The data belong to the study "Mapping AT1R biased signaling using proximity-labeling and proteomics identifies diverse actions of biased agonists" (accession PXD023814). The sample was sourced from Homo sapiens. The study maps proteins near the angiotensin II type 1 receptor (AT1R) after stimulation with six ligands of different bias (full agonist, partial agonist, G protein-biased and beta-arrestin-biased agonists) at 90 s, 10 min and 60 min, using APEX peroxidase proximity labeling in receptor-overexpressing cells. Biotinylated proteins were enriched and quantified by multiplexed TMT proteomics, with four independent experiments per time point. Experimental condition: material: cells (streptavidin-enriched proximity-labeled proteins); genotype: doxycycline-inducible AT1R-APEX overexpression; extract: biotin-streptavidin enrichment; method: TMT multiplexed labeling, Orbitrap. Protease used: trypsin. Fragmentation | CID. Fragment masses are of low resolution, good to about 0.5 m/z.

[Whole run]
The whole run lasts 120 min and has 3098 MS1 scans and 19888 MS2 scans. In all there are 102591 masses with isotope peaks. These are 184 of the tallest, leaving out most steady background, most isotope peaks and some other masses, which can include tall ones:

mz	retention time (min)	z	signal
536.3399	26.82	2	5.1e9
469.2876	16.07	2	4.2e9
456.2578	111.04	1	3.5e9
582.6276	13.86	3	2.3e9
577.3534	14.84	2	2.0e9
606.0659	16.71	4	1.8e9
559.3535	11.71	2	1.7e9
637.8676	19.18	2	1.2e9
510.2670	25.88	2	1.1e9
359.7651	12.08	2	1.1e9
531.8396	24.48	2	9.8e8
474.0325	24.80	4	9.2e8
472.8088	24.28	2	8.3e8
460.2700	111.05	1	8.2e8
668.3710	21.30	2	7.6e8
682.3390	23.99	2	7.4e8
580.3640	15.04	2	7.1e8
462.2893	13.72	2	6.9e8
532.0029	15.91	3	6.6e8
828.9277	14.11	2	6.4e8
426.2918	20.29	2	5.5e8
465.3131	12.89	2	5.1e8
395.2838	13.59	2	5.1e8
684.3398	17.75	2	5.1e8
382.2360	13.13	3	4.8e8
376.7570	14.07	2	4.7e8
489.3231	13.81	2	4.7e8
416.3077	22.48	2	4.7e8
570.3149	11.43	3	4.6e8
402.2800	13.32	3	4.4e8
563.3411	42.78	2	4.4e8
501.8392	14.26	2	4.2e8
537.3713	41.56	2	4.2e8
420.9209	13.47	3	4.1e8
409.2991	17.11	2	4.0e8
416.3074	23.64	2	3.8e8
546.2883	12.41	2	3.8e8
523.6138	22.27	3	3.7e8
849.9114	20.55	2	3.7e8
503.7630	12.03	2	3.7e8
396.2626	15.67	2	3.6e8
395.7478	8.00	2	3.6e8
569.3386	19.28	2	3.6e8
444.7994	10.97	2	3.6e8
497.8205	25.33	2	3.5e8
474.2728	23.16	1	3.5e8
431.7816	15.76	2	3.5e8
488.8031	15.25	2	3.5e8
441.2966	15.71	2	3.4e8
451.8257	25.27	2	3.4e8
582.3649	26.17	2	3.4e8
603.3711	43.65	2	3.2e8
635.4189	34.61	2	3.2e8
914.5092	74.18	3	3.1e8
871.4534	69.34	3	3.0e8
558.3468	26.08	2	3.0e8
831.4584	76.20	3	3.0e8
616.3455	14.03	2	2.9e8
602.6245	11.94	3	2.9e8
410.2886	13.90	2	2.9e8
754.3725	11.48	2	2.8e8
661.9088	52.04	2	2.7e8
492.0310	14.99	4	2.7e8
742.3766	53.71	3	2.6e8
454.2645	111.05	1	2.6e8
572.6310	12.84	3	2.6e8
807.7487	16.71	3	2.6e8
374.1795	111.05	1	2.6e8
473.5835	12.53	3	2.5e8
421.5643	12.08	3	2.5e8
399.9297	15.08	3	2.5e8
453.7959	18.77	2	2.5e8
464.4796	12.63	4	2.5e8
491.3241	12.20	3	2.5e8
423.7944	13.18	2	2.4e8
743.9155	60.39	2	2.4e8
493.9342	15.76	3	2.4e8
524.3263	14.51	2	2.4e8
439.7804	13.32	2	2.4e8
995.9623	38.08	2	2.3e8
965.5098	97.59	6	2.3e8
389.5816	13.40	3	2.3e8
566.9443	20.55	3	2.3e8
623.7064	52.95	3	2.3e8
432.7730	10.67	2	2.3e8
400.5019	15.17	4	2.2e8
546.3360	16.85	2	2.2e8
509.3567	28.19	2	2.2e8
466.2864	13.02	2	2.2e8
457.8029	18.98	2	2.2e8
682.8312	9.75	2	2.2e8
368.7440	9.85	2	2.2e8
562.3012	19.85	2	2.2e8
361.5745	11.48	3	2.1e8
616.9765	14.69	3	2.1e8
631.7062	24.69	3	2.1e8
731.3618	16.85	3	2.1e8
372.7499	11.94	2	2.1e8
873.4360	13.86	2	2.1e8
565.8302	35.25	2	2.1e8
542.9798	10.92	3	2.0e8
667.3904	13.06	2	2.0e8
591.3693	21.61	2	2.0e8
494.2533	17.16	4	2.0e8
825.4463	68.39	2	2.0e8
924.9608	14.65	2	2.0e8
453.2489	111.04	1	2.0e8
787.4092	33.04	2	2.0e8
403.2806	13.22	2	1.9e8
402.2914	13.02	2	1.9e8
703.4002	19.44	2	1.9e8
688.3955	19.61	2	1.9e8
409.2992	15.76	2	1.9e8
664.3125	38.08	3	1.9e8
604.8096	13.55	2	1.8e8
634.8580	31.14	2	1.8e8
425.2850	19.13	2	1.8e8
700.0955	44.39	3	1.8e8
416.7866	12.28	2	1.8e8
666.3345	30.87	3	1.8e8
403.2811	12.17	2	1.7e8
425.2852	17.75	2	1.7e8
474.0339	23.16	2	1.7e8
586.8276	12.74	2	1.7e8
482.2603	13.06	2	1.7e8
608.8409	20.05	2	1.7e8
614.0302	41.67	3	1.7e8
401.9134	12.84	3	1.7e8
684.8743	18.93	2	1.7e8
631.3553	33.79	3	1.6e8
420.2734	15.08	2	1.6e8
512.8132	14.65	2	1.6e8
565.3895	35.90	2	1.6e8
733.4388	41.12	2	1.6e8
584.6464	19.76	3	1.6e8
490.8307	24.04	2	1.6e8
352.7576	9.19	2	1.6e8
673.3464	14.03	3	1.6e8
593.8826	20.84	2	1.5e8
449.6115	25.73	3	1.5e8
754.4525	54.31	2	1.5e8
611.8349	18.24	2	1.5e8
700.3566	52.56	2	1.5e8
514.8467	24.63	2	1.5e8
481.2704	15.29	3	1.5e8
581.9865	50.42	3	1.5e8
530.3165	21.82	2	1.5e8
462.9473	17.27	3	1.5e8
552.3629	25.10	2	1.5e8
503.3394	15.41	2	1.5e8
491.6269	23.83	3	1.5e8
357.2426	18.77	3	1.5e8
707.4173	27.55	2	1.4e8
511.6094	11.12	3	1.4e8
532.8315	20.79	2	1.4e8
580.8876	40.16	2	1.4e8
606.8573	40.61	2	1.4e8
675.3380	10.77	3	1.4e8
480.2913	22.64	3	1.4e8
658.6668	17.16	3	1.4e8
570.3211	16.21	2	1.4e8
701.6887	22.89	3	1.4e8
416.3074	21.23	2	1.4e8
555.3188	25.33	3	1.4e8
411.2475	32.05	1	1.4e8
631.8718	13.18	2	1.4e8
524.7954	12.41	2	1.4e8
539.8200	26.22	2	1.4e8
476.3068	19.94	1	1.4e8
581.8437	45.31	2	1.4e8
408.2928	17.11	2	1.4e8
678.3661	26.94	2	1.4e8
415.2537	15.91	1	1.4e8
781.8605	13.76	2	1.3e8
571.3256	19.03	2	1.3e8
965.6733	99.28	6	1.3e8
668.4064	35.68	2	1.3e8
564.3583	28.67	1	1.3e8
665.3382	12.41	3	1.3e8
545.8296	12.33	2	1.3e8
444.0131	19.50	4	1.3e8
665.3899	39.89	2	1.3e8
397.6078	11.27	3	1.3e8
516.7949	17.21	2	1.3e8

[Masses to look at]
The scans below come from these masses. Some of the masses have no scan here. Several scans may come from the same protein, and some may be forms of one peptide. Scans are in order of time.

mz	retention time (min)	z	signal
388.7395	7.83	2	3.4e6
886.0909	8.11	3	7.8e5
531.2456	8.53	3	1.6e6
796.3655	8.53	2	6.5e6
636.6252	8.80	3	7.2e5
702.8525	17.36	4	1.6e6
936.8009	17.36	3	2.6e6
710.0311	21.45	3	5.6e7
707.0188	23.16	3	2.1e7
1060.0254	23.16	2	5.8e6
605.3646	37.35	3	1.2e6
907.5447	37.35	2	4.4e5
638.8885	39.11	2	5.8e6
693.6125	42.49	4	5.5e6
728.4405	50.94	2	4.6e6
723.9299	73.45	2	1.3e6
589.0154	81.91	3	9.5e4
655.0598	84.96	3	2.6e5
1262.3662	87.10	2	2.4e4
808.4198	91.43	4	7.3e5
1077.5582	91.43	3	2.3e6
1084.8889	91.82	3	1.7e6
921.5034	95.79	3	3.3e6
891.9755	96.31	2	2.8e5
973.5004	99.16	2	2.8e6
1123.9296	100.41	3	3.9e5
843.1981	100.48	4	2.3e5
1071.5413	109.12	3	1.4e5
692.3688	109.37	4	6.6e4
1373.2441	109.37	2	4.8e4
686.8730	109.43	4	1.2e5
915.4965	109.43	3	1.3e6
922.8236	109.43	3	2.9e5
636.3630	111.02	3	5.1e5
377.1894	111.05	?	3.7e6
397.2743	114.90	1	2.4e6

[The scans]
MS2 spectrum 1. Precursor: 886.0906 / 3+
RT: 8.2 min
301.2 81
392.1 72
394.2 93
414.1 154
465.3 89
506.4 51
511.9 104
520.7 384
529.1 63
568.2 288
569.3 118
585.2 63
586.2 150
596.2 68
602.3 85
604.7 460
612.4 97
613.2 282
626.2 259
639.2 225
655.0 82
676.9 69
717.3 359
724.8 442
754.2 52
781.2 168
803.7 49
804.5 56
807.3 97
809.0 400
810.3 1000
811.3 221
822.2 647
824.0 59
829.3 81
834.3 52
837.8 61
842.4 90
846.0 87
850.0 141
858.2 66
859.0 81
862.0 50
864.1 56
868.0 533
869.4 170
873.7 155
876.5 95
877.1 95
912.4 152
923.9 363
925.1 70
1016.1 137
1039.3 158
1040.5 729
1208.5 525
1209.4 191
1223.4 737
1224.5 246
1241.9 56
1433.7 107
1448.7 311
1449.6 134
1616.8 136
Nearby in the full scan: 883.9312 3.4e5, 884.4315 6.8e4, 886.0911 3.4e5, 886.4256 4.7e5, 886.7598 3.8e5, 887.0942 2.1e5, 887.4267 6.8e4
Sequences that fit: {"(tmt)-GSGHSQEQPAPQPSGGDPSPPQER": "99%"}
Protein: Caskin-2 (CASKIN2, Q8WXE0)
Fragment annotation:
- y4, 529.1
- y5, 626.2
- y7, 810.3
- y10, 1039.3
- y12, 1223.4
- y12^2, 612.4
- y14, 1448.7
- y14^2, 724.8
- y16^2, 809.0
- b4, 568.2
- b6^2, 392.1
- b7, 912.4
- b8, 1040.5
- b8^2, 520.7
- b10, 1208.5
- b10^2, 604.7
- b12, 1433.7
- b12^2, 717.3
- b15^2, 837.8
- b17^2, 923.9
- b19^2, 1016.1
- b23^2, 1241.9
- y3-H2O, 414.1
- b15-NH3^2 or b15-H2O^2, 829.3
- y7 13C, 811.3
- b10 13C, 1209.4
- y12 13C, 1224.5
- y14 13C, 1449.6

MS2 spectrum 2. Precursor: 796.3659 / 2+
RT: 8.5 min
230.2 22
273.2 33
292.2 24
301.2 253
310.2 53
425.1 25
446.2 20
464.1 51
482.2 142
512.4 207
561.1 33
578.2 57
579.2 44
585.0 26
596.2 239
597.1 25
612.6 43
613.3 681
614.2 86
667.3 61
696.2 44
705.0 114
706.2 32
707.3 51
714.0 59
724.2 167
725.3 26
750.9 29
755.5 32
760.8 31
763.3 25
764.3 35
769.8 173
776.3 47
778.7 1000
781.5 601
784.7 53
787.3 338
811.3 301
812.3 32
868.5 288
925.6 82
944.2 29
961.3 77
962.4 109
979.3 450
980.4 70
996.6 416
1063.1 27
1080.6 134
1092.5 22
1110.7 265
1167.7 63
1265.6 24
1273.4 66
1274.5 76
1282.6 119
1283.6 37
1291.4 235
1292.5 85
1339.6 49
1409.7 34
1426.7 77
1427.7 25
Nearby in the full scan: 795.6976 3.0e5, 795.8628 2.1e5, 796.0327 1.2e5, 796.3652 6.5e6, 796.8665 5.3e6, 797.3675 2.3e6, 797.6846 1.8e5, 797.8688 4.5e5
Sequences that fit: {"(tmt)-APNTPASGANGDGSM(ox)": "99%"}
Protein: Protease 1 (P15636, Achromobacter lyticus), a common contaminant
Fragment annotation:
- y3, 310.2
- y4, 425.1
- y5, 482.2
- y6, 596.2
- y7, 667.3
- y8, 724.2
- y9, 811.3
- y11, 979.3
- y12, 1080.6
- y14, 1291.4
- b1, 301.2
- b3, 512.4
- b4, 613.3
- b6, 781.5
- b7, 868.5
- b8, 925.6
- b9, 996.6
- b10, 1110.7
- b11, 1167.7
- b12, 1282.6
- b13, 1339.6
- b14, 1426.7
- y3-H2O, 292.2
- y5-H2O, 464.1
- y6-H2O, 578.2
- y8-NH3, 707.3
- y11-H2O, 961.3
- y11-NH3, 962.4
- y14-H2O, 1273.4
- y14-NH3, 1274.5
- b6-H2O, 763.3
- b6-NH3, 764.3
- b10-H2O, 1092.5
- b12-NH3, 1265.6
- b14-NH3, 1409.7
- a1, 273.2
- precursor-H2O^2, 787.3
- y6 13C, 597.1
- b4 13C, 614.2
- y8 13C, 725.3
- y9 13C, 812.3
- y11 13C, 980.4
- b12 13C, 1283.6
- y14 13C, 1292.5
- b14 13C, 1427.7

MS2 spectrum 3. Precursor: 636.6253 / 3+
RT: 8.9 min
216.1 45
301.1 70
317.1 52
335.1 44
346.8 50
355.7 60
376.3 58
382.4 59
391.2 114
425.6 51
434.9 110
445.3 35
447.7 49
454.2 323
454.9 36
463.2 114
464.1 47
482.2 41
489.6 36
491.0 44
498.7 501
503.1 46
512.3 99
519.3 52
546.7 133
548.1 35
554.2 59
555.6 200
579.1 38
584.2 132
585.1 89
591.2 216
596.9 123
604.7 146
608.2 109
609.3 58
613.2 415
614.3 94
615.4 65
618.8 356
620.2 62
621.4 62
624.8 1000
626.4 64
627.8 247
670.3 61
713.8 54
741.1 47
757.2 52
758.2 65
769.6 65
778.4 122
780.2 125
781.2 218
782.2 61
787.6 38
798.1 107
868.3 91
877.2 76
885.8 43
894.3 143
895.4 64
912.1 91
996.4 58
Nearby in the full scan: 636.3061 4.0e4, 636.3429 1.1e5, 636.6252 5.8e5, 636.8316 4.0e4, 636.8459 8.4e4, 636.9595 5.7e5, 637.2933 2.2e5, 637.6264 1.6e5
Relative to scan 2, this peptide measures about 316.14 Da heavier. The peaks in common include scan 2's b1, b3, b4, b6, b7 and b9. Shifted by that mass: that scan's y4 to 741.1 (y7 here), y5 to 798.1 (y8 here), y6 to 912.1 (y9 here).
Sequences that fit: {"(tmt)-APNTPASGANGDGSM(ox)SQT": "99%"}
Protein: Protease 1 (P15636, Achromobacter lyticus), a common contaminant
Fragment annotation:
- y3, 335.1
- y7, 741.1
- y8, 798.1
- y9, 912.1
- b1, 301.1
- b3, 512.3
- b4, 613.2
- b6, 781.2
- b6^2, 391.2
- b7, 868.3
- b8^2, 463.2
- b9, 996.4
- b9^2, 498.7
- b10^2, 555.6
- b11^2, 584.2
- b13^2, 670.3
- b14^2, 713.8
- y3-H2O, 317.1
- y8-H2O, 780.2
- b10-H2O^2, 546.7
- b15-H2O^2, 778.4
- b4 13C, 614.3
- b6 13C, 782.2

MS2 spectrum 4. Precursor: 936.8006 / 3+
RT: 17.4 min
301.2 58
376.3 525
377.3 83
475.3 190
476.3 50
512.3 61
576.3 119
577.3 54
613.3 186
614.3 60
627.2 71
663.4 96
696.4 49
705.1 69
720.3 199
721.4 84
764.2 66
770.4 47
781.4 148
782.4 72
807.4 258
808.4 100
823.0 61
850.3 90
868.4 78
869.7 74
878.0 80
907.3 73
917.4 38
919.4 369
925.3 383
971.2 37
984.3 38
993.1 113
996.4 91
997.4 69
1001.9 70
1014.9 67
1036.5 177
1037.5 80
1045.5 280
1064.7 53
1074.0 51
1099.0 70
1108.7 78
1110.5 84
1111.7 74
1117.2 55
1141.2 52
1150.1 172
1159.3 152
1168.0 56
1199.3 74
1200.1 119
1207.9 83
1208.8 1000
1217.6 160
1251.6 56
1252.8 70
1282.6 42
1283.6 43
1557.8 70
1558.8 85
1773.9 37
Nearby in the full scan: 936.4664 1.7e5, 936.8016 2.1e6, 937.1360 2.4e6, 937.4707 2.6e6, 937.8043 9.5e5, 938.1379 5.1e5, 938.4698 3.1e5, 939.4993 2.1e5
Compared with scan 3, the neutral mass is about 900.53 Da heavier. Shared peaks include scan 3's b1, b3, b4, b6, b7 and b9.
Sequences that fit: {"(tmt)-APNTPASGANGDGSMSQTQSGSTVK(tmt)": "99%"}
Protein: Protease 1 (P15636, Achromobacter lyticus), a common contaminant
Fragment annotation:
- y1, 376.3
- y2, 475.3
- y3, 576.3
- y4, 663.4
- y5, 720.3
- y6, 807.4
- y8, 1036.5
- y10, 1251.6
- y19^2, 1014.9
- b1, 301.2
- b3, 512.3
- b4, 613.3
- b6, 781.4
- b7, 868.4
- b8, 925.3
- b9, 996.4
- b10, 1110.5
- b12, 1282.6
- b15, 1557.8
- b16^2, 823.0
- b20^2, 1045.5
- b22^2, 1117.2
- b23^2, 1168.0
- y7-H2O, 917.4
- b15-H2O^2, 770.4
- b17-H2O^2, 878.0
- b24-H2O^2, 1207.9
- y15^2 or b7-H2O, 850.3
- y1 13C, 377.3
- y2 13C, 476.3
- y3 13C, 577.3
- b4 13C, 614.3
- y5 13C, 721.4
- b6 13C, 782.4
- y6 13C, 808.4
- b9 13C, 997.4
- y8 13C, 1037.5
- b10 13C, 1111.7
- b15 13C, 1558.8

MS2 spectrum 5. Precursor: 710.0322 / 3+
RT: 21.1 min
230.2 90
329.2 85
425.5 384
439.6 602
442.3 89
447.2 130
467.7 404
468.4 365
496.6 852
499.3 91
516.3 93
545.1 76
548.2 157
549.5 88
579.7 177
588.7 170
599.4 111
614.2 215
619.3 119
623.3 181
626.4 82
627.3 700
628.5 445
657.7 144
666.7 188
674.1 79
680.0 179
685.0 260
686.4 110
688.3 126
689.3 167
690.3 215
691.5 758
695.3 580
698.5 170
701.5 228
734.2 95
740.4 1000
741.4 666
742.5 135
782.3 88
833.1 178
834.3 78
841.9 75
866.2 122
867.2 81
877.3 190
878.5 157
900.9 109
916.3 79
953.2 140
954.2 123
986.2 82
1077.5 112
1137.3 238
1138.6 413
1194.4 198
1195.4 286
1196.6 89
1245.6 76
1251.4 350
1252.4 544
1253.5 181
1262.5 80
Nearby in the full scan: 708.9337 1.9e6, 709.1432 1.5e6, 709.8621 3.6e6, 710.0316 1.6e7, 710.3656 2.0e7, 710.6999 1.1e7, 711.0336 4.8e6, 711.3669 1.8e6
Sequences that fit: {"(tmt)-VLGQLHGGPSSC(cam)SATGTNR": "99%"}
Protein: Protease 1 (P15636, Achromobacter lyticus), a common contaminant
Fragment annotation:
- y4, 447.2
- y5, 548.2
- y6, 619.3
- y8, 866.2
- y9, 953.2
- y11, 1137.3
- y12, 1194.4
- y13, 1251.4
- y13^2, 626.4
- y14^2, 695.3
- y18^2, 900.9
- b1, 329.2
- b2, 442.3
- b3, 499.3
- b4, 627.3
- b5, 740.4
- b6, 877.3
- b6^2, 439.6
- b7^2, 467.7
- b8^2, 496.6
- b9^2, 545.1
- b11, 1262.5
- y7-H2O, 688.3
- b7-H2O, 916.3
- b11-NH3, 1245.6
- b10^2 or y12-H2O^2, 588.7
- b11-NH3^2 or b11-H2O^2, 623.3
- y8 13C, 867.2

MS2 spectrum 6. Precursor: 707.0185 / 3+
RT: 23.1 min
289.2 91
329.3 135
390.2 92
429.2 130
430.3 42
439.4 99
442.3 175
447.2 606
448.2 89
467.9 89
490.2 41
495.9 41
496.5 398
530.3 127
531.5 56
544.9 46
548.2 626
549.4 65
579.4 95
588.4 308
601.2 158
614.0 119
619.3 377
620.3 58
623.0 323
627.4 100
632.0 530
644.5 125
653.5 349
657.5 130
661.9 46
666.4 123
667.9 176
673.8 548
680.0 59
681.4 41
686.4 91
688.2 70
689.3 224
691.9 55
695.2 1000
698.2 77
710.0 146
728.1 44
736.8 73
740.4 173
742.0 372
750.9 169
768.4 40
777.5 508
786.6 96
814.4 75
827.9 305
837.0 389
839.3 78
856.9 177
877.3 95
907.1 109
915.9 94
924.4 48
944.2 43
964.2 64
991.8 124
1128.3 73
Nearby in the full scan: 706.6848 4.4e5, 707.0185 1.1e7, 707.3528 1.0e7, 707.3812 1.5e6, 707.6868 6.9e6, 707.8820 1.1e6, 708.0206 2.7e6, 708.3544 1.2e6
Against scan 5, this peptide measures about 9.04 Da lighter. The peaks in common include that scan's b5, b6^2, b7^2, b8^2, b9^2, y4, y5 and y6. Moved by the same mass: that scan's y11 to 1128.3.
Sequences that fit: {"(tmt)-VLGQLHGGPSSC(triox)SATGTNR": "90%"}
Protein: Protease 1 (P15636, Achromobacter lyticus), a common contaminant
Fragment annotation:
- y2, 289.2
- y3, 390.2
- y4, 447.2
- y5, 548.2
- y6, 619.3
- y11, 1128.3
- b1, 329.3
- b2, 442.3
- b4, 627.4
- b5, 740.4
- b6^2, 439.4
- b7^2, 467.9
- b8^2, 496.5
- b9^2, 544.9
- b10^2, 588.4
- b11^2, 632.0
- b13^2, 750.9
- b14^2, 786.6
- b15^2, 837.0
- b17^2, 915.9
- y5-H2O, 530.3
- y6-H2O, 601.2
- y7-NH3, 689.3
- y14-H2O^2, 681.4
- b10-H2O^2, 579.4
- b11-H2O^2, 623.0
- b13-H2O^2, 742.0
- b14-H2O^2, 777.5
- b15-H2O^2, 827.9
- b17-H2O^2, 907.1
- y4-H2O or y8^2, 429.2
- b16-NH3^2 or b16-H2O^2, 856.9
- y4 13C, 448.2
- y5-H2O 13C, 531.5
- y5 13C, 549.4
- y6 13C, 620.3

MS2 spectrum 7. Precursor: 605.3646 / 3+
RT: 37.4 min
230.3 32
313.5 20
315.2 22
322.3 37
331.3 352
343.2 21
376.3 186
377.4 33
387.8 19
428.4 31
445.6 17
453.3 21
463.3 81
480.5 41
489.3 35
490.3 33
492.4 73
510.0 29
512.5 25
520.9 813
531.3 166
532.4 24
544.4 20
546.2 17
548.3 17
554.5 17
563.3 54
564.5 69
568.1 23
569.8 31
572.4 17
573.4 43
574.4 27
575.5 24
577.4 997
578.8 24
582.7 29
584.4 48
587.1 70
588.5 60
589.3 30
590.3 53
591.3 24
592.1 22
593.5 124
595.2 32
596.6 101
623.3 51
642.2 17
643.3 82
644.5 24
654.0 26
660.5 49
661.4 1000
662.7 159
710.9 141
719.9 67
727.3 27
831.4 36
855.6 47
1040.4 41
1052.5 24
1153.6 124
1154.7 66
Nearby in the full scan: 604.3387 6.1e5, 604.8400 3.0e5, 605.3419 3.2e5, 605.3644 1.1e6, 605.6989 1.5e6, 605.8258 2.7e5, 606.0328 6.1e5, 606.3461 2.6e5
Sequences that fit: {"(tmt)-STIPVQQGLPTSK(tmt)": "99%"}
Protein: Zinc finger FYVE domain-containing protein 16 (ZFYVE16, Q7Z3T8)
Fragment annotation:
- y1, 376.3
- y2, 463.3
- y4, 661.4
- y4^2, 331.3
- b3, 531.3
- b5, 727.3
- b6, 855.6
- b6^2, 428.4
- b7^2, 492.4
- b8^2, 520.9
- b9, 1153.6
- b9^2, 577.4
- b12^2, 719.9
- y4-H2O, 643.3
- b12-H2O^2, 710.9
- y1 13C, 377.4
- b3 13C, 532.4
- b9 13C, 1154.7

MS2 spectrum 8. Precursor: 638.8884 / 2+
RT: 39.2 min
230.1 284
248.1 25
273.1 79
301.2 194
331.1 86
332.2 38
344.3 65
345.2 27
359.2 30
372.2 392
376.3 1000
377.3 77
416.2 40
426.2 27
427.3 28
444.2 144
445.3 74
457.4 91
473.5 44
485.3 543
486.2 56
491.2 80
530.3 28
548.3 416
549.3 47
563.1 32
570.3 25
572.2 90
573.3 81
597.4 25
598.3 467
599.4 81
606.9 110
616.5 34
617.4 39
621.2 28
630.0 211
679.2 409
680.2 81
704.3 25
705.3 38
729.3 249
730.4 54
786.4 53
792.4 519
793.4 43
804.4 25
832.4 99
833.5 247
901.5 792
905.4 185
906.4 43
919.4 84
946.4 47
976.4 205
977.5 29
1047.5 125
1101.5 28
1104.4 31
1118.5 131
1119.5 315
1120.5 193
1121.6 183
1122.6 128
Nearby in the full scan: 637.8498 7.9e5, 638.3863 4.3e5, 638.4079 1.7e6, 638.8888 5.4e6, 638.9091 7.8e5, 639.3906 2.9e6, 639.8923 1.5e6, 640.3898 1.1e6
Sequences that fit: {"(tmt)-AAILMGDK(tmt)": "99%"}
Protein: Heat shock 70 kDa protein 1A (HSPA1A, P0DMV8) (or a close relative)
Fragment annotation:
- y1, 376.3
- y2, 491.2
- y3, 548.3
- y4, 679.2
- y5, 792.4
- y6, 905.4
- y7, 976.4
- b1, 301.2
- b2, 372.2
- b3, 485.3
- b4, 598.3
- b5, 729.3
- b6, 786.4
- b7, 901.5
- y1-NH3, 359.2
- y3-H2O, 530.3
- y4-H2O^2, 331.1
- y6-H2O^2, 444.2
- a1, 273.1
- a2, 344.3
- a3, 457.4
- a4, 570.3
- precursor-H2O^2, 630.0
- y1 13C, 377.3
- b3 13C, 486.2
- y3 13C, 549.3
- b4 13C, 599.4
- y4 13C, 680.2
- b5 13C, 730.4
- y5 13C, 793.4
- y6 13C, 906.4
- y7 13C, 977.5

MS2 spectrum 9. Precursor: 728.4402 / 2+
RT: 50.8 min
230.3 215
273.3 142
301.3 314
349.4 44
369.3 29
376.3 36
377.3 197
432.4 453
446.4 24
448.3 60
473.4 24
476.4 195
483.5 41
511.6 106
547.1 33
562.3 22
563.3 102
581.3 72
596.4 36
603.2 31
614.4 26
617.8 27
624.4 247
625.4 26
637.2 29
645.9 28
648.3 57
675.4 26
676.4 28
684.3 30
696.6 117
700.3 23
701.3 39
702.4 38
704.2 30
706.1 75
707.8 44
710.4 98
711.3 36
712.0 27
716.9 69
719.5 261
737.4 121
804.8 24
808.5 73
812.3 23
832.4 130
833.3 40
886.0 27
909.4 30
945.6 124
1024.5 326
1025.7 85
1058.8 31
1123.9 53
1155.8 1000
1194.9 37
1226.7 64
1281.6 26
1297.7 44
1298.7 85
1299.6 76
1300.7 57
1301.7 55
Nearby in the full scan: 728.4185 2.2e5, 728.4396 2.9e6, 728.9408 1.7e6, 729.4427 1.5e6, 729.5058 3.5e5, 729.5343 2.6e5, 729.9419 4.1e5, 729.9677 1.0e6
Sequences that fit: {"(tmt)-APILIATDVASR": "99%"}
Protein: Probable ATP-dependent RNA helicase DDX17 (DDX17, Q92841) (or a close relative)
Fragment annotation:
- y4, 432.4
- y8, 832.4
- y9, 945.6
- y9^2, 473.4
- y10, 1058.8
- y11, 1155.8
- b1, 301.3
- b3, 511.6
- b4, 624.4
- b5, 737.4
- b6, 808.5
- b8, 1024.5
- b9, 1123.9
- b10, 1194.9
- y7-H2O, 701.3
- a1, 273.3
- a3, 483.5
- a4, 596.4
- b4 13C, 625.4
- y8 13C, 833.3
- b8 13C, 1025.7

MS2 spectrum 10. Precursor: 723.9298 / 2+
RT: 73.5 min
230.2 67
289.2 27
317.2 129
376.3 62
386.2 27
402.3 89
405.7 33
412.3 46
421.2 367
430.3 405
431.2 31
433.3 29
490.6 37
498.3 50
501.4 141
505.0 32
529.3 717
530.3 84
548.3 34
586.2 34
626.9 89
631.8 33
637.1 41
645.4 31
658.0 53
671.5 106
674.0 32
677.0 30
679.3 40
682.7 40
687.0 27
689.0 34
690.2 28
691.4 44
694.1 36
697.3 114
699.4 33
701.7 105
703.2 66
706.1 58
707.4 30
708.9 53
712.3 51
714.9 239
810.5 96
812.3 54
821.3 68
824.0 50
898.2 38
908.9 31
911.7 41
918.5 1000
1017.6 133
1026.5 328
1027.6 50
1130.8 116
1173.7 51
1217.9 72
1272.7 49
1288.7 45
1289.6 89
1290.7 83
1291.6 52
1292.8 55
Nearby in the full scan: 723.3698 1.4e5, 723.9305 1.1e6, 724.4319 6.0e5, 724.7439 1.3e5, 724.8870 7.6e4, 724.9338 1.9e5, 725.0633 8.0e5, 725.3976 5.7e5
Sequences that fit: {"(tmt)-SLVPALTDFVR": "99%"}
Protein: Protein CutA (CUTA, O60888)
Fragment annotation:
- y3, 421.2
- y8, 918.5
- y9, 1017.6
- b1, 317.2
- b2, 430.3
- b3, 529.3
- b5, 697.3
- b6, 810.5
- b7, 911.7
- b8, 1026.5
- b9, 1173.7
- b10, 1272.7
- b2-H2O, 412.3
- a1, 289.2
- a2, 402.3
- a3, 501.4
- precursor-H2O^2, 714.9
- b2 13C, 431.2
- b3 13C, 530.3
- b8 13C, 1027.6

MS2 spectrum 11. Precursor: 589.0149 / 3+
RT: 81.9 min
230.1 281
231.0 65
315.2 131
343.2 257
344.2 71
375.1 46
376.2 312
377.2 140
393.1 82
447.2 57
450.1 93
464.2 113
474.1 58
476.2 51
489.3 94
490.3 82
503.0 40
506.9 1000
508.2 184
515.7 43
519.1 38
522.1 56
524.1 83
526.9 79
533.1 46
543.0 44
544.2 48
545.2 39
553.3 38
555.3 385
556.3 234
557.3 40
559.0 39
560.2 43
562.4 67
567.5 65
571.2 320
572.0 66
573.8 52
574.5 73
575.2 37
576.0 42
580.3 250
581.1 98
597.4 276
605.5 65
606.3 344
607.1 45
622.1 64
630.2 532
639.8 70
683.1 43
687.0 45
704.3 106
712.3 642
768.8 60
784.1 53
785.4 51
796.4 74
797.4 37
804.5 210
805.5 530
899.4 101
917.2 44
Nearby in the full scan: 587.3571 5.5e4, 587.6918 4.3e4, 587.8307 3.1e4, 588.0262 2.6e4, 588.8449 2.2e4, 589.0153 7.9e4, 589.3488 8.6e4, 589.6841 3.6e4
Sequences that fit: {"(tmt)-FPTM(ox)NRRGAIK(tmt)": "75%", "(tmt)-YNVLNNVETLK(tmt)": "20%"}
Fragment annotation for the leading candidate:
- y1, 376.2
- y2, 489.3
- b4-H2O, 704.3

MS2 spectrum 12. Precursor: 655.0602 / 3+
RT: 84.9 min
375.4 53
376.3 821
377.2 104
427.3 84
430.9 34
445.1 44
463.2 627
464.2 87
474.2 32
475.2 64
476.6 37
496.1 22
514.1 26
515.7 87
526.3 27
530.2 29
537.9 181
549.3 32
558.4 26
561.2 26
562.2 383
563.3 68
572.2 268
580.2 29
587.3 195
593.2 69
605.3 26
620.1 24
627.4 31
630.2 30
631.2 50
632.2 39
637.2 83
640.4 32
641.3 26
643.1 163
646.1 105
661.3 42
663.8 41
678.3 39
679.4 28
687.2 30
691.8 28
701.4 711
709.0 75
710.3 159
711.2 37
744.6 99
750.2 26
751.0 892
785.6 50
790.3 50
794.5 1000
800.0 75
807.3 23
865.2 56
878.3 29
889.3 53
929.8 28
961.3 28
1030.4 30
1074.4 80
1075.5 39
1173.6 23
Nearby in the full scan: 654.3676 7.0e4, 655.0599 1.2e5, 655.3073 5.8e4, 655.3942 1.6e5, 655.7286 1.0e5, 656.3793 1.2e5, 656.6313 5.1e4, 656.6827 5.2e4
Sequences that fit: {"(tmt)-IGYFPPGIVEVVSK(tmt)": "99%"}
Protein: Caskin-2 (CASKIN2, Q8WXE0)
Fragment annotation:
- y1, 376.3
- y2, 463.2
- y3, 562.2
- y4, 661.3
- y5, 790.3
- y8^2, 530.2
- y10^2, 627.4
- b4, 710.3
- b5, 807.3
- b7, 961.3
- b8, 1074.4
- b8^2, 537.9
- b9, 1173.6
- b9^2, 587.3
- b12^2, 751.0
- b13^2, 794.5
- y1 13C, 377.2
- y2 13C, 464.2
- b4 13C, 711.2
- b8 13C, 1075.5

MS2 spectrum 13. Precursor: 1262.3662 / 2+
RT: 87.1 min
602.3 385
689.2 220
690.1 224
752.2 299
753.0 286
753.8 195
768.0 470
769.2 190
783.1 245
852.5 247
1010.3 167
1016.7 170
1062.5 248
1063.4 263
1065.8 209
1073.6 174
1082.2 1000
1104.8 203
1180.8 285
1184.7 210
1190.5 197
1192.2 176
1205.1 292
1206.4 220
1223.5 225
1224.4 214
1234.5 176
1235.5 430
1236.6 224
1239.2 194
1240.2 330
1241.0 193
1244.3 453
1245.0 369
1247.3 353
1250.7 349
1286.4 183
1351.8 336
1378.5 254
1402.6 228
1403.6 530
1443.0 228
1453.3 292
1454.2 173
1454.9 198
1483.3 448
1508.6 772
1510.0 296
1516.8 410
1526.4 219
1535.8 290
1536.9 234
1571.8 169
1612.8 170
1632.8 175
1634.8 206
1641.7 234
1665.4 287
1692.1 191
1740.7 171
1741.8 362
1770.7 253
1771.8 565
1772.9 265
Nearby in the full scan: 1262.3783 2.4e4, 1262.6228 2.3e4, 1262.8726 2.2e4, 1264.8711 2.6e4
Sequences that fit: no peptide assigned

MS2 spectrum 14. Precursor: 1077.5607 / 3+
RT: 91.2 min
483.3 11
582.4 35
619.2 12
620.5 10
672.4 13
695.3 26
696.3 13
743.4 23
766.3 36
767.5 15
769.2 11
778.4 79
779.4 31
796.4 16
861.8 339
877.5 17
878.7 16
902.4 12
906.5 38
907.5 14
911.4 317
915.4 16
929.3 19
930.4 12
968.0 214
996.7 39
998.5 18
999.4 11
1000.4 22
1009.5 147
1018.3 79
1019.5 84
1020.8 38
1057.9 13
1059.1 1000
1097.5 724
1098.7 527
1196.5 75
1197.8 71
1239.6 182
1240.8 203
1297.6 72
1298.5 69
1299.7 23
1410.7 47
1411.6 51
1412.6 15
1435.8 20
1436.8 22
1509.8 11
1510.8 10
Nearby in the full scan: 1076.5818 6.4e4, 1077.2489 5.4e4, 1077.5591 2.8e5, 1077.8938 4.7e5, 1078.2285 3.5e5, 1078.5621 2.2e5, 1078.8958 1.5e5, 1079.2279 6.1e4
Sequences that fit: {"(tmt)-EIAEAYLGYPVTNAVITVPAYFNDSQR": "99%"}
Protein: Heat shock 70 kDa protein 1A (HSPA1A, P0DMV8)
Fragment annotation:
- y6, 766.3
- y8, 1000.4
- y9, 1097.5
- y10, 1196.5
- y11, 1297.6
- y12, 1410.7
- y18^2, 996.7
- y26^2, 1436.8
- b5, 743.4
- b6, 906.5
- b7, 1019.5
- b9, 1239.6
- b14^2, 861.8
- b16^2, 968.0
- b17^2, 1018.3
- b18-H2O^2, 1059.1
- b15^2 or y7-H2O, 911.4
- y6 13C, 767.5
- b6 13C, 907.5
- y9 13C, 1098.7
- y11 13C, 1298.5

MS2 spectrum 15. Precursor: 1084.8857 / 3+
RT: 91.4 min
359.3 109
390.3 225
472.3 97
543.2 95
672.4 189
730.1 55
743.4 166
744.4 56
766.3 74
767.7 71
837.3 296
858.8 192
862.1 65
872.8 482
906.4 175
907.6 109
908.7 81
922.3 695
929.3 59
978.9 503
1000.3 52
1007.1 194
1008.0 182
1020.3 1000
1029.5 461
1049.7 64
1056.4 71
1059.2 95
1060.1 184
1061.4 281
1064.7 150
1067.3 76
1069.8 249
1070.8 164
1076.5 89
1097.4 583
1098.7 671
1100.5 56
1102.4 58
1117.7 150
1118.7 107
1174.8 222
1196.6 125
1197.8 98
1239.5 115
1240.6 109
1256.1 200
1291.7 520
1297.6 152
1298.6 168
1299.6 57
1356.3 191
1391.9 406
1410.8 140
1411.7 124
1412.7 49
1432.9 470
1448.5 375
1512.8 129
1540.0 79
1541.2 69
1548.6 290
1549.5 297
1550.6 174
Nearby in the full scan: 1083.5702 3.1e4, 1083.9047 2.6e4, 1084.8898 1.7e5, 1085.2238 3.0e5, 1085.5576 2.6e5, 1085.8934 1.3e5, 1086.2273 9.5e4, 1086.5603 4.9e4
Sequences that fit: unidentified

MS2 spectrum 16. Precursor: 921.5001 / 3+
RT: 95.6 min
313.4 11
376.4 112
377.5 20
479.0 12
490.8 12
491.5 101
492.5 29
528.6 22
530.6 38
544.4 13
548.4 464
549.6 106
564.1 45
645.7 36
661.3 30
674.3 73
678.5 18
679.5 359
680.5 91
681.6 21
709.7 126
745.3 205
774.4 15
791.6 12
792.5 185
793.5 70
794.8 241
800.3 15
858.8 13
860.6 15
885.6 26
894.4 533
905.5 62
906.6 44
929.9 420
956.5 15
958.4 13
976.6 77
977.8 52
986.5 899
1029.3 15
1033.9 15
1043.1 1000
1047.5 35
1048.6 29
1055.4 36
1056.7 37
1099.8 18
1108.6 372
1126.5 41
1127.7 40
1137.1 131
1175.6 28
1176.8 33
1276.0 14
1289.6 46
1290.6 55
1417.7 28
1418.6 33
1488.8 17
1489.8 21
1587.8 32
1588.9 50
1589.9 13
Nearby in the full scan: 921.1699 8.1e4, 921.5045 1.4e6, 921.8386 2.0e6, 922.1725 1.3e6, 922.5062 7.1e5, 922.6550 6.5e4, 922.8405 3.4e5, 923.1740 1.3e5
Compared with scan 8, this peptide measures about 1485.72 Da heavier. The peaks in common include scan 8's y1, y2, y3, y4, y5, y6 and y7.
Sequences that fit: {"(tmt)-SINPDEAVAYGAAVQAAILMGDK(tmt)": "99%"}
Protein: Heat shock 70 kDa protein 1A (HSPA1A, P0DMV8) (or a close relative)
Fragment annotation:
- y1, 376.4
- y2, 491.5
- y3, 548.4
- y4, 679.5
- y5, 792.5
- y6, 905.5
- y7, 976.6
- y8, 1047.5
- y9, 1175.6
- b3, 544.4
- b6, 885.6
- b9, 1126.5
- b10, 1289.6
- b12, 1417.7
- b12^2, 709.7
- b13, 1488.8
- b13^2, 745.3
- b14, 1587.8
- b14^2, 794.8
- b16^2, 894.4
- b17^2, 929.9
- b18^2, 986.5
- b19^2, 1043.1
- y4-H2O, 661.3
- y1 13C, 377.5
- y2 13C, 492.5
- y3 13C, 549.6
- y4 13C, 680.5
- y5 13C, 793.5
- y6 13C, 906.6
- y7 13C, 977.8
- y8 13C, 1048.6

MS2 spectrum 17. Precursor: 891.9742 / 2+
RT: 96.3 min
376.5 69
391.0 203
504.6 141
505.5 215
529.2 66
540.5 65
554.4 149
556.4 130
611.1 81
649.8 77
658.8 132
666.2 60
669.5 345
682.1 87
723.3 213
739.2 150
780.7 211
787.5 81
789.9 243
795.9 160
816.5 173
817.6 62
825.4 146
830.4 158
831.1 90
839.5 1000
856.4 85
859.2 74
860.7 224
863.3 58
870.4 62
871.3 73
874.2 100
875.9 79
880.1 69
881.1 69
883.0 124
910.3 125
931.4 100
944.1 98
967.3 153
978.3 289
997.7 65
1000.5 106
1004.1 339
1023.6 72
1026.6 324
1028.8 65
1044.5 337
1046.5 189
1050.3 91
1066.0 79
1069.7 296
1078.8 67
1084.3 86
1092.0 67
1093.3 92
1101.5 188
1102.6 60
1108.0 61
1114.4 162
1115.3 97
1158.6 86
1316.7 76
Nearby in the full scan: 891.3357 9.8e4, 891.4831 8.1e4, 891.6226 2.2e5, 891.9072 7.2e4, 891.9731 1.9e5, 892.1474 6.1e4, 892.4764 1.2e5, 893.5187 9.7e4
Sequences that fit: {"(tmt)-NVLIFDLGGGTFDVS": "99%"}
Protein: Heat shock 70 kDa protein 1A (HSPA1A, P0DMV8) (or a close relative)
Fragment annotation:
- y7, 682.1
- y8, 739.2
- y10, 967.3
- y11, 1114.4
- b4, 669.5
- b5, 816.5
- b6, 931.4
- b7, 1044.5
- b8, 1101.5
- b9, 1158.6
- b11, 1316.7
- precursor-H2O^2, 883.0
- b5 13C, 817.6
- b8 13C, 1102.6
- y11 13C, 1115.3

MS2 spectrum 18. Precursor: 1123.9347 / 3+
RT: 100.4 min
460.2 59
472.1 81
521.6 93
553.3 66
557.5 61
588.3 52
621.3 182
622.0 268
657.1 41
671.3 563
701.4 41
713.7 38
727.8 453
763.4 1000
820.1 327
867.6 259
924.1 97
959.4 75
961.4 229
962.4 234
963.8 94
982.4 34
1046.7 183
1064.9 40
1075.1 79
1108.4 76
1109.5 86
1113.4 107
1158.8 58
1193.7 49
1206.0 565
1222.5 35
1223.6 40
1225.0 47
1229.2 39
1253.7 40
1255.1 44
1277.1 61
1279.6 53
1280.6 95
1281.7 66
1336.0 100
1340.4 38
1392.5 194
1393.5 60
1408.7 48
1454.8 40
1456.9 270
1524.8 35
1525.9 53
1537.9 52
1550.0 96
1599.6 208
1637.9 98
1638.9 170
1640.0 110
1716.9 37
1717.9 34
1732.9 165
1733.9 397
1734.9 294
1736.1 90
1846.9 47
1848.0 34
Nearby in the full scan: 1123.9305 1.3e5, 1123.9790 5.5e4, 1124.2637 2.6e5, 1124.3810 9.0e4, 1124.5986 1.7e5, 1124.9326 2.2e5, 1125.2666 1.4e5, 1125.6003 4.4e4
Sequences that fit: {"(tmt)-SVHPYEVAEVIALPVEQGNFPYLQWVR": "99%"}
Protein: Protein CutA (CUTA, O60888)
Fragment annotation:
- y3, 460.2
- y4, 588.3
- y5, 701.4
- y7, 961.4
- y8, 1108.4
- y9, 1222.5
- y10, 1279.6
- y14, 1732.9
- b3, 553.3
- b6^2, 472.1
- b7^2, 521.6
- b9^2, 621.3
- b10^2, 671.3
- b11^2, 727.8
- b12, 1524.8
- b12^2, 763.4
- b13, 1637.9
- b21^2, 1253.7
- b9-H2O, 1223.6
- b14-H2O, 1716.9
- y21-H2O^2 or y21-NH3^2, 1206.0
- b14-H2O 13C, 1717.9

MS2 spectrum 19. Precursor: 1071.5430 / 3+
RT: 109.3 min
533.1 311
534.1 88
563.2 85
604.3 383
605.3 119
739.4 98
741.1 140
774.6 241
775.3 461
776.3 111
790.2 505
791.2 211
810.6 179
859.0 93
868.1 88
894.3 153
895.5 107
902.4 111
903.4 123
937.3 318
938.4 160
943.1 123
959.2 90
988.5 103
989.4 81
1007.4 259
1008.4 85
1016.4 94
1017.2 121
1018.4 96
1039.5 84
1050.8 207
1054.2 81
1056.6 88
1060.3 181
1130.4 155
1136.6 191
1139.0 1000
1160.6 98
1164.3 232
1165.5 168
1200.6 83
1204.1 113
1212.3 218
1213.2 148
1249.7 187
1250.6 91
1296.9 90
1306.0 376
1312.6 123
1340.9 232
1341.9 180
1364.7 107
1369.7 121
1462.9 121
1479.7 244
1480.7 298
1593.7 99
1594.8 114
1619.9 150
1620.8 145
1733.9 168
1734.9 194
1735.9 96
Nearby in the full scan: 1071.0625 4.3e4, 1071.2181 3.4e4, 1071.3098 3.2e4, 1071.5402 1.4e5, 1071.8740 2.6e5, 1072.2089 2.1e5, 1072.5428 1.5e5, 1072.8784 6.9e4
Sequences that fit: {"(tmt)-TSDFTLLELNNAANPAFNLFWAGWDR": "99%"}
Protein: Protease 1 (P15636, Achromobacter lyticus), a common contaminant
Fragment annotation:
- y5, 604.3
- y6, 790.2
- y7, 937.3
- y9, 1164.3
- y12, 1479.7
- y13, 1593.7
- b6, 894.3
- b7, 1007.4
- b8, 1136.6
- b9, 1249.7
- b13, 1619.9
- b13^2, 810.6
- b14, 1733.9
- b19^2, 1139.0
- b20^2, 1212.3
- y4 or b3, 533.1
- y23^2 or b22^2, 1340.9
- y5 13C, 605.3
- y6 13C, 791.2
- b6 13C, 895.5
- y7 13C, 938.4
- b7 13C, 1008.4
- y9 13C, 1165.5
- b9 13C, 1250.6
- y13 13C, 1594.8
- b13 13C, 1620.8
- b14 13C, 1734.9

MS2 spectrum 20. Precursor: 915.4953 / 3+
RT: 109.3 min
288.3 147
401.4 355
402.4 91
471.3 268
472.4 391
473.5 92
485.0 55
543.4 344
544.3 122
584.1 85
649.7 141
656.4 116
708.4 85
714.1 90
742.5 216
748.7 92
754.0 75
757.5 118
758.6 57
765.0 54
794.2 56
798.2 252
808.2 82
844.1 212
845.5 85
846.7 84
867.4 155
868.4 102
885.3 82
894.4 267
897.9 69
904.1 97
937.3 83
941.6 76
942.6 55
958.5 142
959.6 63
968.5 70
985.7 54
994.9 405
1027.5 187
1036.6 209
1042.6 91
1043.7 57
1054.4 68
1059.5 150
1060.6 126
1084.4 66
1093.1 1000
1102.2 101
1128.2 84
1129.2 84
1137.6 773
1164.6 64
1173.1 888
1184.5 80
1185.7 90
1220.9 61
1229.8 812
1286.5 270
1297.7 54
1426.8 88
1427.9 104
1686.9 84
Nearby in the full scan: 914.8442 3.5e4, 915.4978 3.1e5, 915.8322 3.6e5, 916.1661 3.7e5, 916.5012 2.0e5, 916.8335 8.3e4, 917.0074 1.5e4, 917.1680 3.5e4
Sequences that fit: {"(tmt)-GALPEGITSELEC(cam)VTNSTLAAIIR": "99%"}
Protein: Actin-binding protein WASF3 (WASF3, Q9UPY6)
Fragment annotation:
- y2, 288.3
- y3, 401.4
- y4, 472.4
- y5, 543.4
- y6, 656.4
- y7, 757.5
- y9, 958.5
- y10, 1059.5
- y15^2, 845.5
- y23^2, 1229.8
- b3, 471.3
- b7, 867.4
- b8, 968.5
- b8^2, 485.0
- b10, 1184.5
- b11, 1297.7
- b12, 1426.8
- b12^2, 714.1
- b13^2, 794.2
- b15^2, 894.4
- b17^2, 994.9
- y9-NH3, 941.6
- y10-NH3, 1042.6
- b17-H2O^2, 985.7
- b20-H2O^2, 1128.2
- y3 13C, 402.4
- y4 13C, 473.5
- y5 13C, 544.3
- y7 13C, 758.6
- b7 13C, 868.4
- y9-NH3 13C, 942.6
- y9 13C, 959.6
- y10-NH3 13C, 1043.7
- y10 13C, 1060.6

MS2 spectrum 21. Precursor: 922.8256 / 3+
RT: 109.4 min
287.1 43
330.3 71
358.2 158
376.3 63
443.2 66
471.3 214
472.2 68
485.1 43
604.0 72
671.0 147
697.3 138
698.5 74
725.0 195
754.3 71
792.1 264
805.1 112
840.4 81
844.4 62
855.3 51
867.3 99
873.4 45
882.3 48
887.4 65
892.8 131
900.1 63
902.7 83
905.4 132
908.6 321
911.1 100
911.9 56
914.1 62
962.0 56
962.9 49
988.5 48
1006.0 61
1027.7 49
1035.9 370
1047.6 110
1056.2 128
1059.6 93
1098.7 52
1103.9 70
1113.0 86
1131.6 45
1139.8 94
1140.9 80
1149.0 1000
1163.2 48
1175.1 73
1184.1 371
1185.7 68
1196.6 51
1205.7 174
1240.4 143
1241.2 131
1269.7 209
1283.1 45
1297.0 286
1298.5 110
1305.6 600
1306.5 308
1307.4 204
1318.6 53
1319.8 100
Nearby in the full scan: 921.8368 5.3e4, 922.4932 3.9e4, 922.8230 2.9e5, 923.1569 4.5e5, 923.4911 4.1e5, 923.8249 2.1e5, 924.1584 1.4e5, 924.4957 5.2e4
Against scan 20, this peptide measures about 21.99 Da heavier. Recurring here: scan 20's b3, b7 and y10. Shifted by that mass, divided by the ion's charge: that scan's b11 to 1319.8, b12^2 to 725.0, b13^2 to 805.1, b15^2 to 905.4.
Sequences that fit: {"(tmt)-GALPEGITSELEC(cam)VTNSTLAAIIR, carrying a sodium ion in place of a proton (+21.982 Da) at an undetermined site": "90%"}
Protein: Actin-binding protein WASF3 (WASF3, Q9UPY6)
Fragment annotation:
- y8, 844.4
- y10, 1059.6
- y12, 1318.6
- y16^2, 900.1
- y19^2, 1035.9
- y21^2, 1149.0
- b1, 287.1
- b2, 358.2
- b3, 471.3
- b5, 697.3
- b6, 754.3
- b7, 867.3
- b11, 1319.8
- b12^2, 725.0
- b13^2, 805.1
- b15^2, 905.4
- b16^2, 962.0
- b18^2, 1056.2
- b19^2, 1113.0
- b23^2, 1297.0
- a2, 330.3
- a3, 443.2
- b22^2 or y23^2, 1240.4
- b5 13C, 698.5

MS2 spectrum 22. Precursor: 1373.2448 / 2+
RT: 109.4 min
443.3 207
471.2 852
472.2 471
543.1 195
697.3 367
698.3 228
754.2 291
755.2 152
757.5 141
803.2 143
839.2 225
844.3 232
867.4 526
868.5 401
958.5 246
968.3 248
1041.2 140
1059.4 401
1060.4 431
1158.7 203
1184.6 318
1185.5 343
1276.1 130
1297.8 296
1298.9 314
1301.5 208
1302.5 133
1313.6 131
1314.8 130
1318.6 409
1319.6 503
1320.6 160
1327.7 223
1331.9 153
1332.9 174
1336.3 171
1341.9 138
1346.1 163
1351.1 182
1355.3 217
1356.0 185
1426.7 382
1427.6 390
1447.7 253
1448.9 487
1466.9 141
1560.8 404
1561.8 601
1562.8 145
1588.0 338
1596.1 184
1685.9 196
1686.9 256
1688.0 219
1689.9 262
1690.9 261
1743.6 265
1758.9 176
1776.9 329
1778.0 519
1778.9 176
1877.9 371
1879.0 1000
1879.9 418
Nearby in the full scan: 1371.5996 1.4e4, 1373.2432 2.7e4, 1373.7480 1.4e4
Sequences that fit: {"(tmt)-GALPEGITSELEC(cam)VTNSTLAAIIR via the M+1 peak": "99%"}
Protein: Actin-binding protein WASF3 (WASF3, Q9UPY6)
Fragment annotation:
- y5, 543.1
- y7, 757.5
- y8, 844.3
- y9, 958.5
- y10, 1059.4
- y11, 1158.7
- y12, 1318.6
- y13, 1447.7
- y14, 1560.8
- y15, 1689.9
- y16, 1776.9
- y17, 1877.9
- b3, 471.2
- b5, 697.3
- b6, 754.2
- b7, 867.4
- b8, 968.3
- b10, 1184.6
- b11, 1297.8
- b12, 1426.7
- b14, 1685.9
- a3, 443.3
- b6 13C, 755.2
- b12 13C, 1427.6
- y15 13C, 1690.9

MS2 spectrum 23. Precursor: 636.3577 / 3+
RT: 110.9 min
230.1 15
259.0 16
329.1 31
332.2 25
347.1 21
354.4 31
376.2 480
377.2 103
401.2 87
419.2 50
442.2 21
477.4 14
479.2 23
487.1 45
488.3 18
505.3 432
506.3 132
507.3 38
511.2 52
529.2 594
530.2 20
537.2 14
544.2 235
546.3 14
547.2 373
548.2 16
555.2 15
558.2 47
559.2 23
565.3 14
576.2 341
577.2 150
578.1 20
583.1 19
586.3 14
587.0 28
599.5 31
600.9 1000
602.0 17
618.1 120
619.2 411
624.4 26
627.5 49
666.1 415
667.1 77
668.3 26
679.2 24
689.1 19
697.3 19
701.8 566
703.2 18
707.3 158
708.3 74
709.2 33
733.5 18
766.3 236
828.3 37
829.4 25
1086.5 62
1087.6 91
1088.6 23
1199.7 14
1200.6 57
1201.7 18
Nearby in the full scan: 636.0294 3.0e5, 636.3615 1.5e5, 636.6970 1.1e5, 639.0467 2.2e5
Sequences that fit: {"(tmt)-LIQ(deam)LMEEIMAEK(tmt)": "60%", "anything else": "40%"}
Protein: Probable ATP-dependent RNA helicase DDX17 (DDX17, Q92841), if the peptide is right
Fragment annotation:
- y1, 376.2
- y2, 505.3
- y3, 576.2
- y4, 707.3
- b7, 1087.6
- b7^2, 544.2
- b8, 1200.6
- b8^2, 600.9
- b9^2, 666.1
- b10^2, 701.8
- b11^2, 766.3
- y2-H2O, 487.1
- y1 13C, 377.2
- y2-H2O 13C, 488.3
- y2 13C, 506.3
- y3 13C, 577.2
- y4 13C, 708.3
- b7 13C, 1088.6
- b8 13C, 1201.7

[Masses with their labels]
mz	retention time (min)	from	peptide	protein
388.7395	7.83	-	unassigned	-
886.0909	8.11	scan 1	(tmt)-GSGHSQEQPAPQPSGGDPSPPQER	CASKIN2
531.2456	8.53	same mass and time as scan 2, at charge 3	(tmt)-APNTPASGANGDGSM(ox)	Protease 1 (P15636) of Achromobacter lyticus, a contaminant
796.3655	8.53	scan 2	(tmt)-APNTPASGANGDGSM(ox)	Protease 1 (P15636) of Achromobacter lyticus, a contaminant
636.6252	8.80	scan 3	(tmt)-APNTPASGANGDGSM(ox)SQT	Protease 1 (P15636) of Achromobacter lyticus, a contaminant
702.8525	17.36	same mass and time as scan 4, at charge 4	(tmt)-APNTPASGANGDGSMSQTQSGSTVK(tmt)	Protease 1 (P15636) of Achromobacter lyticus, a contaminant
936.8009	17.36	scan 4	(tmt)-APNTPASGANGDGSMSQTQSGSTVK(tmt)	Protease 1 (P15636) of Achromobacter lyticus, a contaminant
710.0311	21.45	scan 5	(tmt)-VLGQLHGGPSSC(cam)SATGTNR	Protease 1 (P15636) of Achromobacter lyticus, a contaminant
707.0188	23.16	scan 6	(tmt)-VLGQLHGGPSSC(triox)SATGTNR	Protease 1 (P15636) of Achromobacter lyticus, a contaminant
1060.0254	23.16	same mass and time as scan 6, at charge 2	(tmt)-VLGQLHGGPSSC(triox)SATGTNR	Protease 1 (P15636) of Achromobacter lyticus, a contaminant
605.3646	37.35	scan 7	(tmt)-STIPVQQGLPTSK(tmt)	ZFYVE16
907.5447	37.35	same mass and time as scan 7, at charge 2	(tmt)-STIPVQQGLPTSK(tmt)	ZFYVE16
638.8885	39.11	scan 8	(tmt)-AAILMGDK(tmt)	HSPA1A (or a close relative)
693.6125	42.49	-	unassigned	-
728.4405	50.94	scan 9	(tmt)-APILIATDVASR	DDX17 (or a close relative)
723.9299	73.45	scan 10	(tmt)-SLVPALTDFVR	CUTA
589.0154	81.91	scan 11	(tmt)-FPTM(ox)NRRGAIK(tmt) (uncertain)	-
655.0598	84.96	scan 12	(tmt)-IGYFPPGIVEVVSK(tmt)	CASKIN2
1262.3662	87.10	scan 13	unassigned	-
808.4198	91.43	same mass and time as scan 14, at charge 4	(tmt)-EIAEAYLGYPVTNAVITVPAYFNDSQR	HSPA1A
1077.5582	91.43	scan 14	(tmt)-EIAEAYLGYPVTNAVITVPAYFNDSQR	HSPA1A
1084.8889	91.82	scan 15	unassigned	-
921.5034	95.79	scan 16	(tmt)-SINPDEAVAYGAAVQAAILMGDK(tmt)	HSPA1A (or a close relative)
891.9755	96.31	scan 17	(tmt)-NVLIFDLGGGTFDVS	HSPA1A (or a close relative)
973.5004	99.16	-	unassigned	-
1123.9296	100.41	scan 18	(tmt)-SVHPYEVAEVIALPVEQGNFPYLQWVR	CUTA
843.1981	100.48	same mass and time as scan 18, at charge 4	(tmt)-SVHPYEVAEVIALPVEQGNFPYLQWVR	CUTA
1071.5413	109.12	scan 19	(tmt)-TSDFTLLELNNAANPAFNLFWAGWDR	Protease 1 (P15636) of Achromobacter lyticus, a contaminant
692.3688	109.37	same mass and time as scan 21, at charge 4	(tmt)-GALPEGITSELEC(cam)VTNSTLAAIIR plus a sodium ion in place of a proton (+21.982 Da), site not determined	WASF3
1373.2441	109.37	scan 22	(tmt)-GALPEGITSELEC(cam)VTNSTLAAIIR via the M+1 peak	WASF3
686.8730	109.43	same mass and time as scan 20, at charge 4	(tmt)-GALPEGITSELEC(cam)VTNSTLAAIIR	WASF3
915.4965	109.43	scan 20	(tmt)-GALPEGITSELEC(cam)VTNSTLAAIIR	WASF3
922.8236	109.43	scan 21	(tmt)-GALPEGITSELEC(cam)VTNSTLAAIIR plus a sodium ion in place of a proton (+21.982 Da), site not determined	WASF3
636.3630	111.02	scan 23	(tmt)-LIQ(deam)LMEEIMAEK(tmt) (uncertain)	DDX17, if the peptide is right
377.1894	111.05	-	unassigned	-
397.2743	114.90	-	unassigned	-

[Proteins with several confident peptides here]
- Scans 1 and 12: 2 peptides of Caskin-2 (CASKIN2, Q8WXE0). These scans cover residues 334-347 and 707-730 of its 1202 residues.
- Scans 2, 3, 4, 5, 6 and 19: 5 peptides of Protease 1 (P15636, Achromobacter lyticus), a common contaminant. These scans cover residues 287-311, 316-341 and 410-428 of its 653 residues.
- Scans 8, 14, 16 and 17: 4 peptides of Heat shock 70 kDa protein 1A (HSPA1A, P0DMV8). These scans cover residues 129-155, 194-208 and 362-384 of its 641 residues. 3 of the peptides could also come from a close relative.
- Scans 10 and 18: 2 peptides of Protein CutA (CUTA, O60888). These scans cover residues 128-165 of its 179 residues.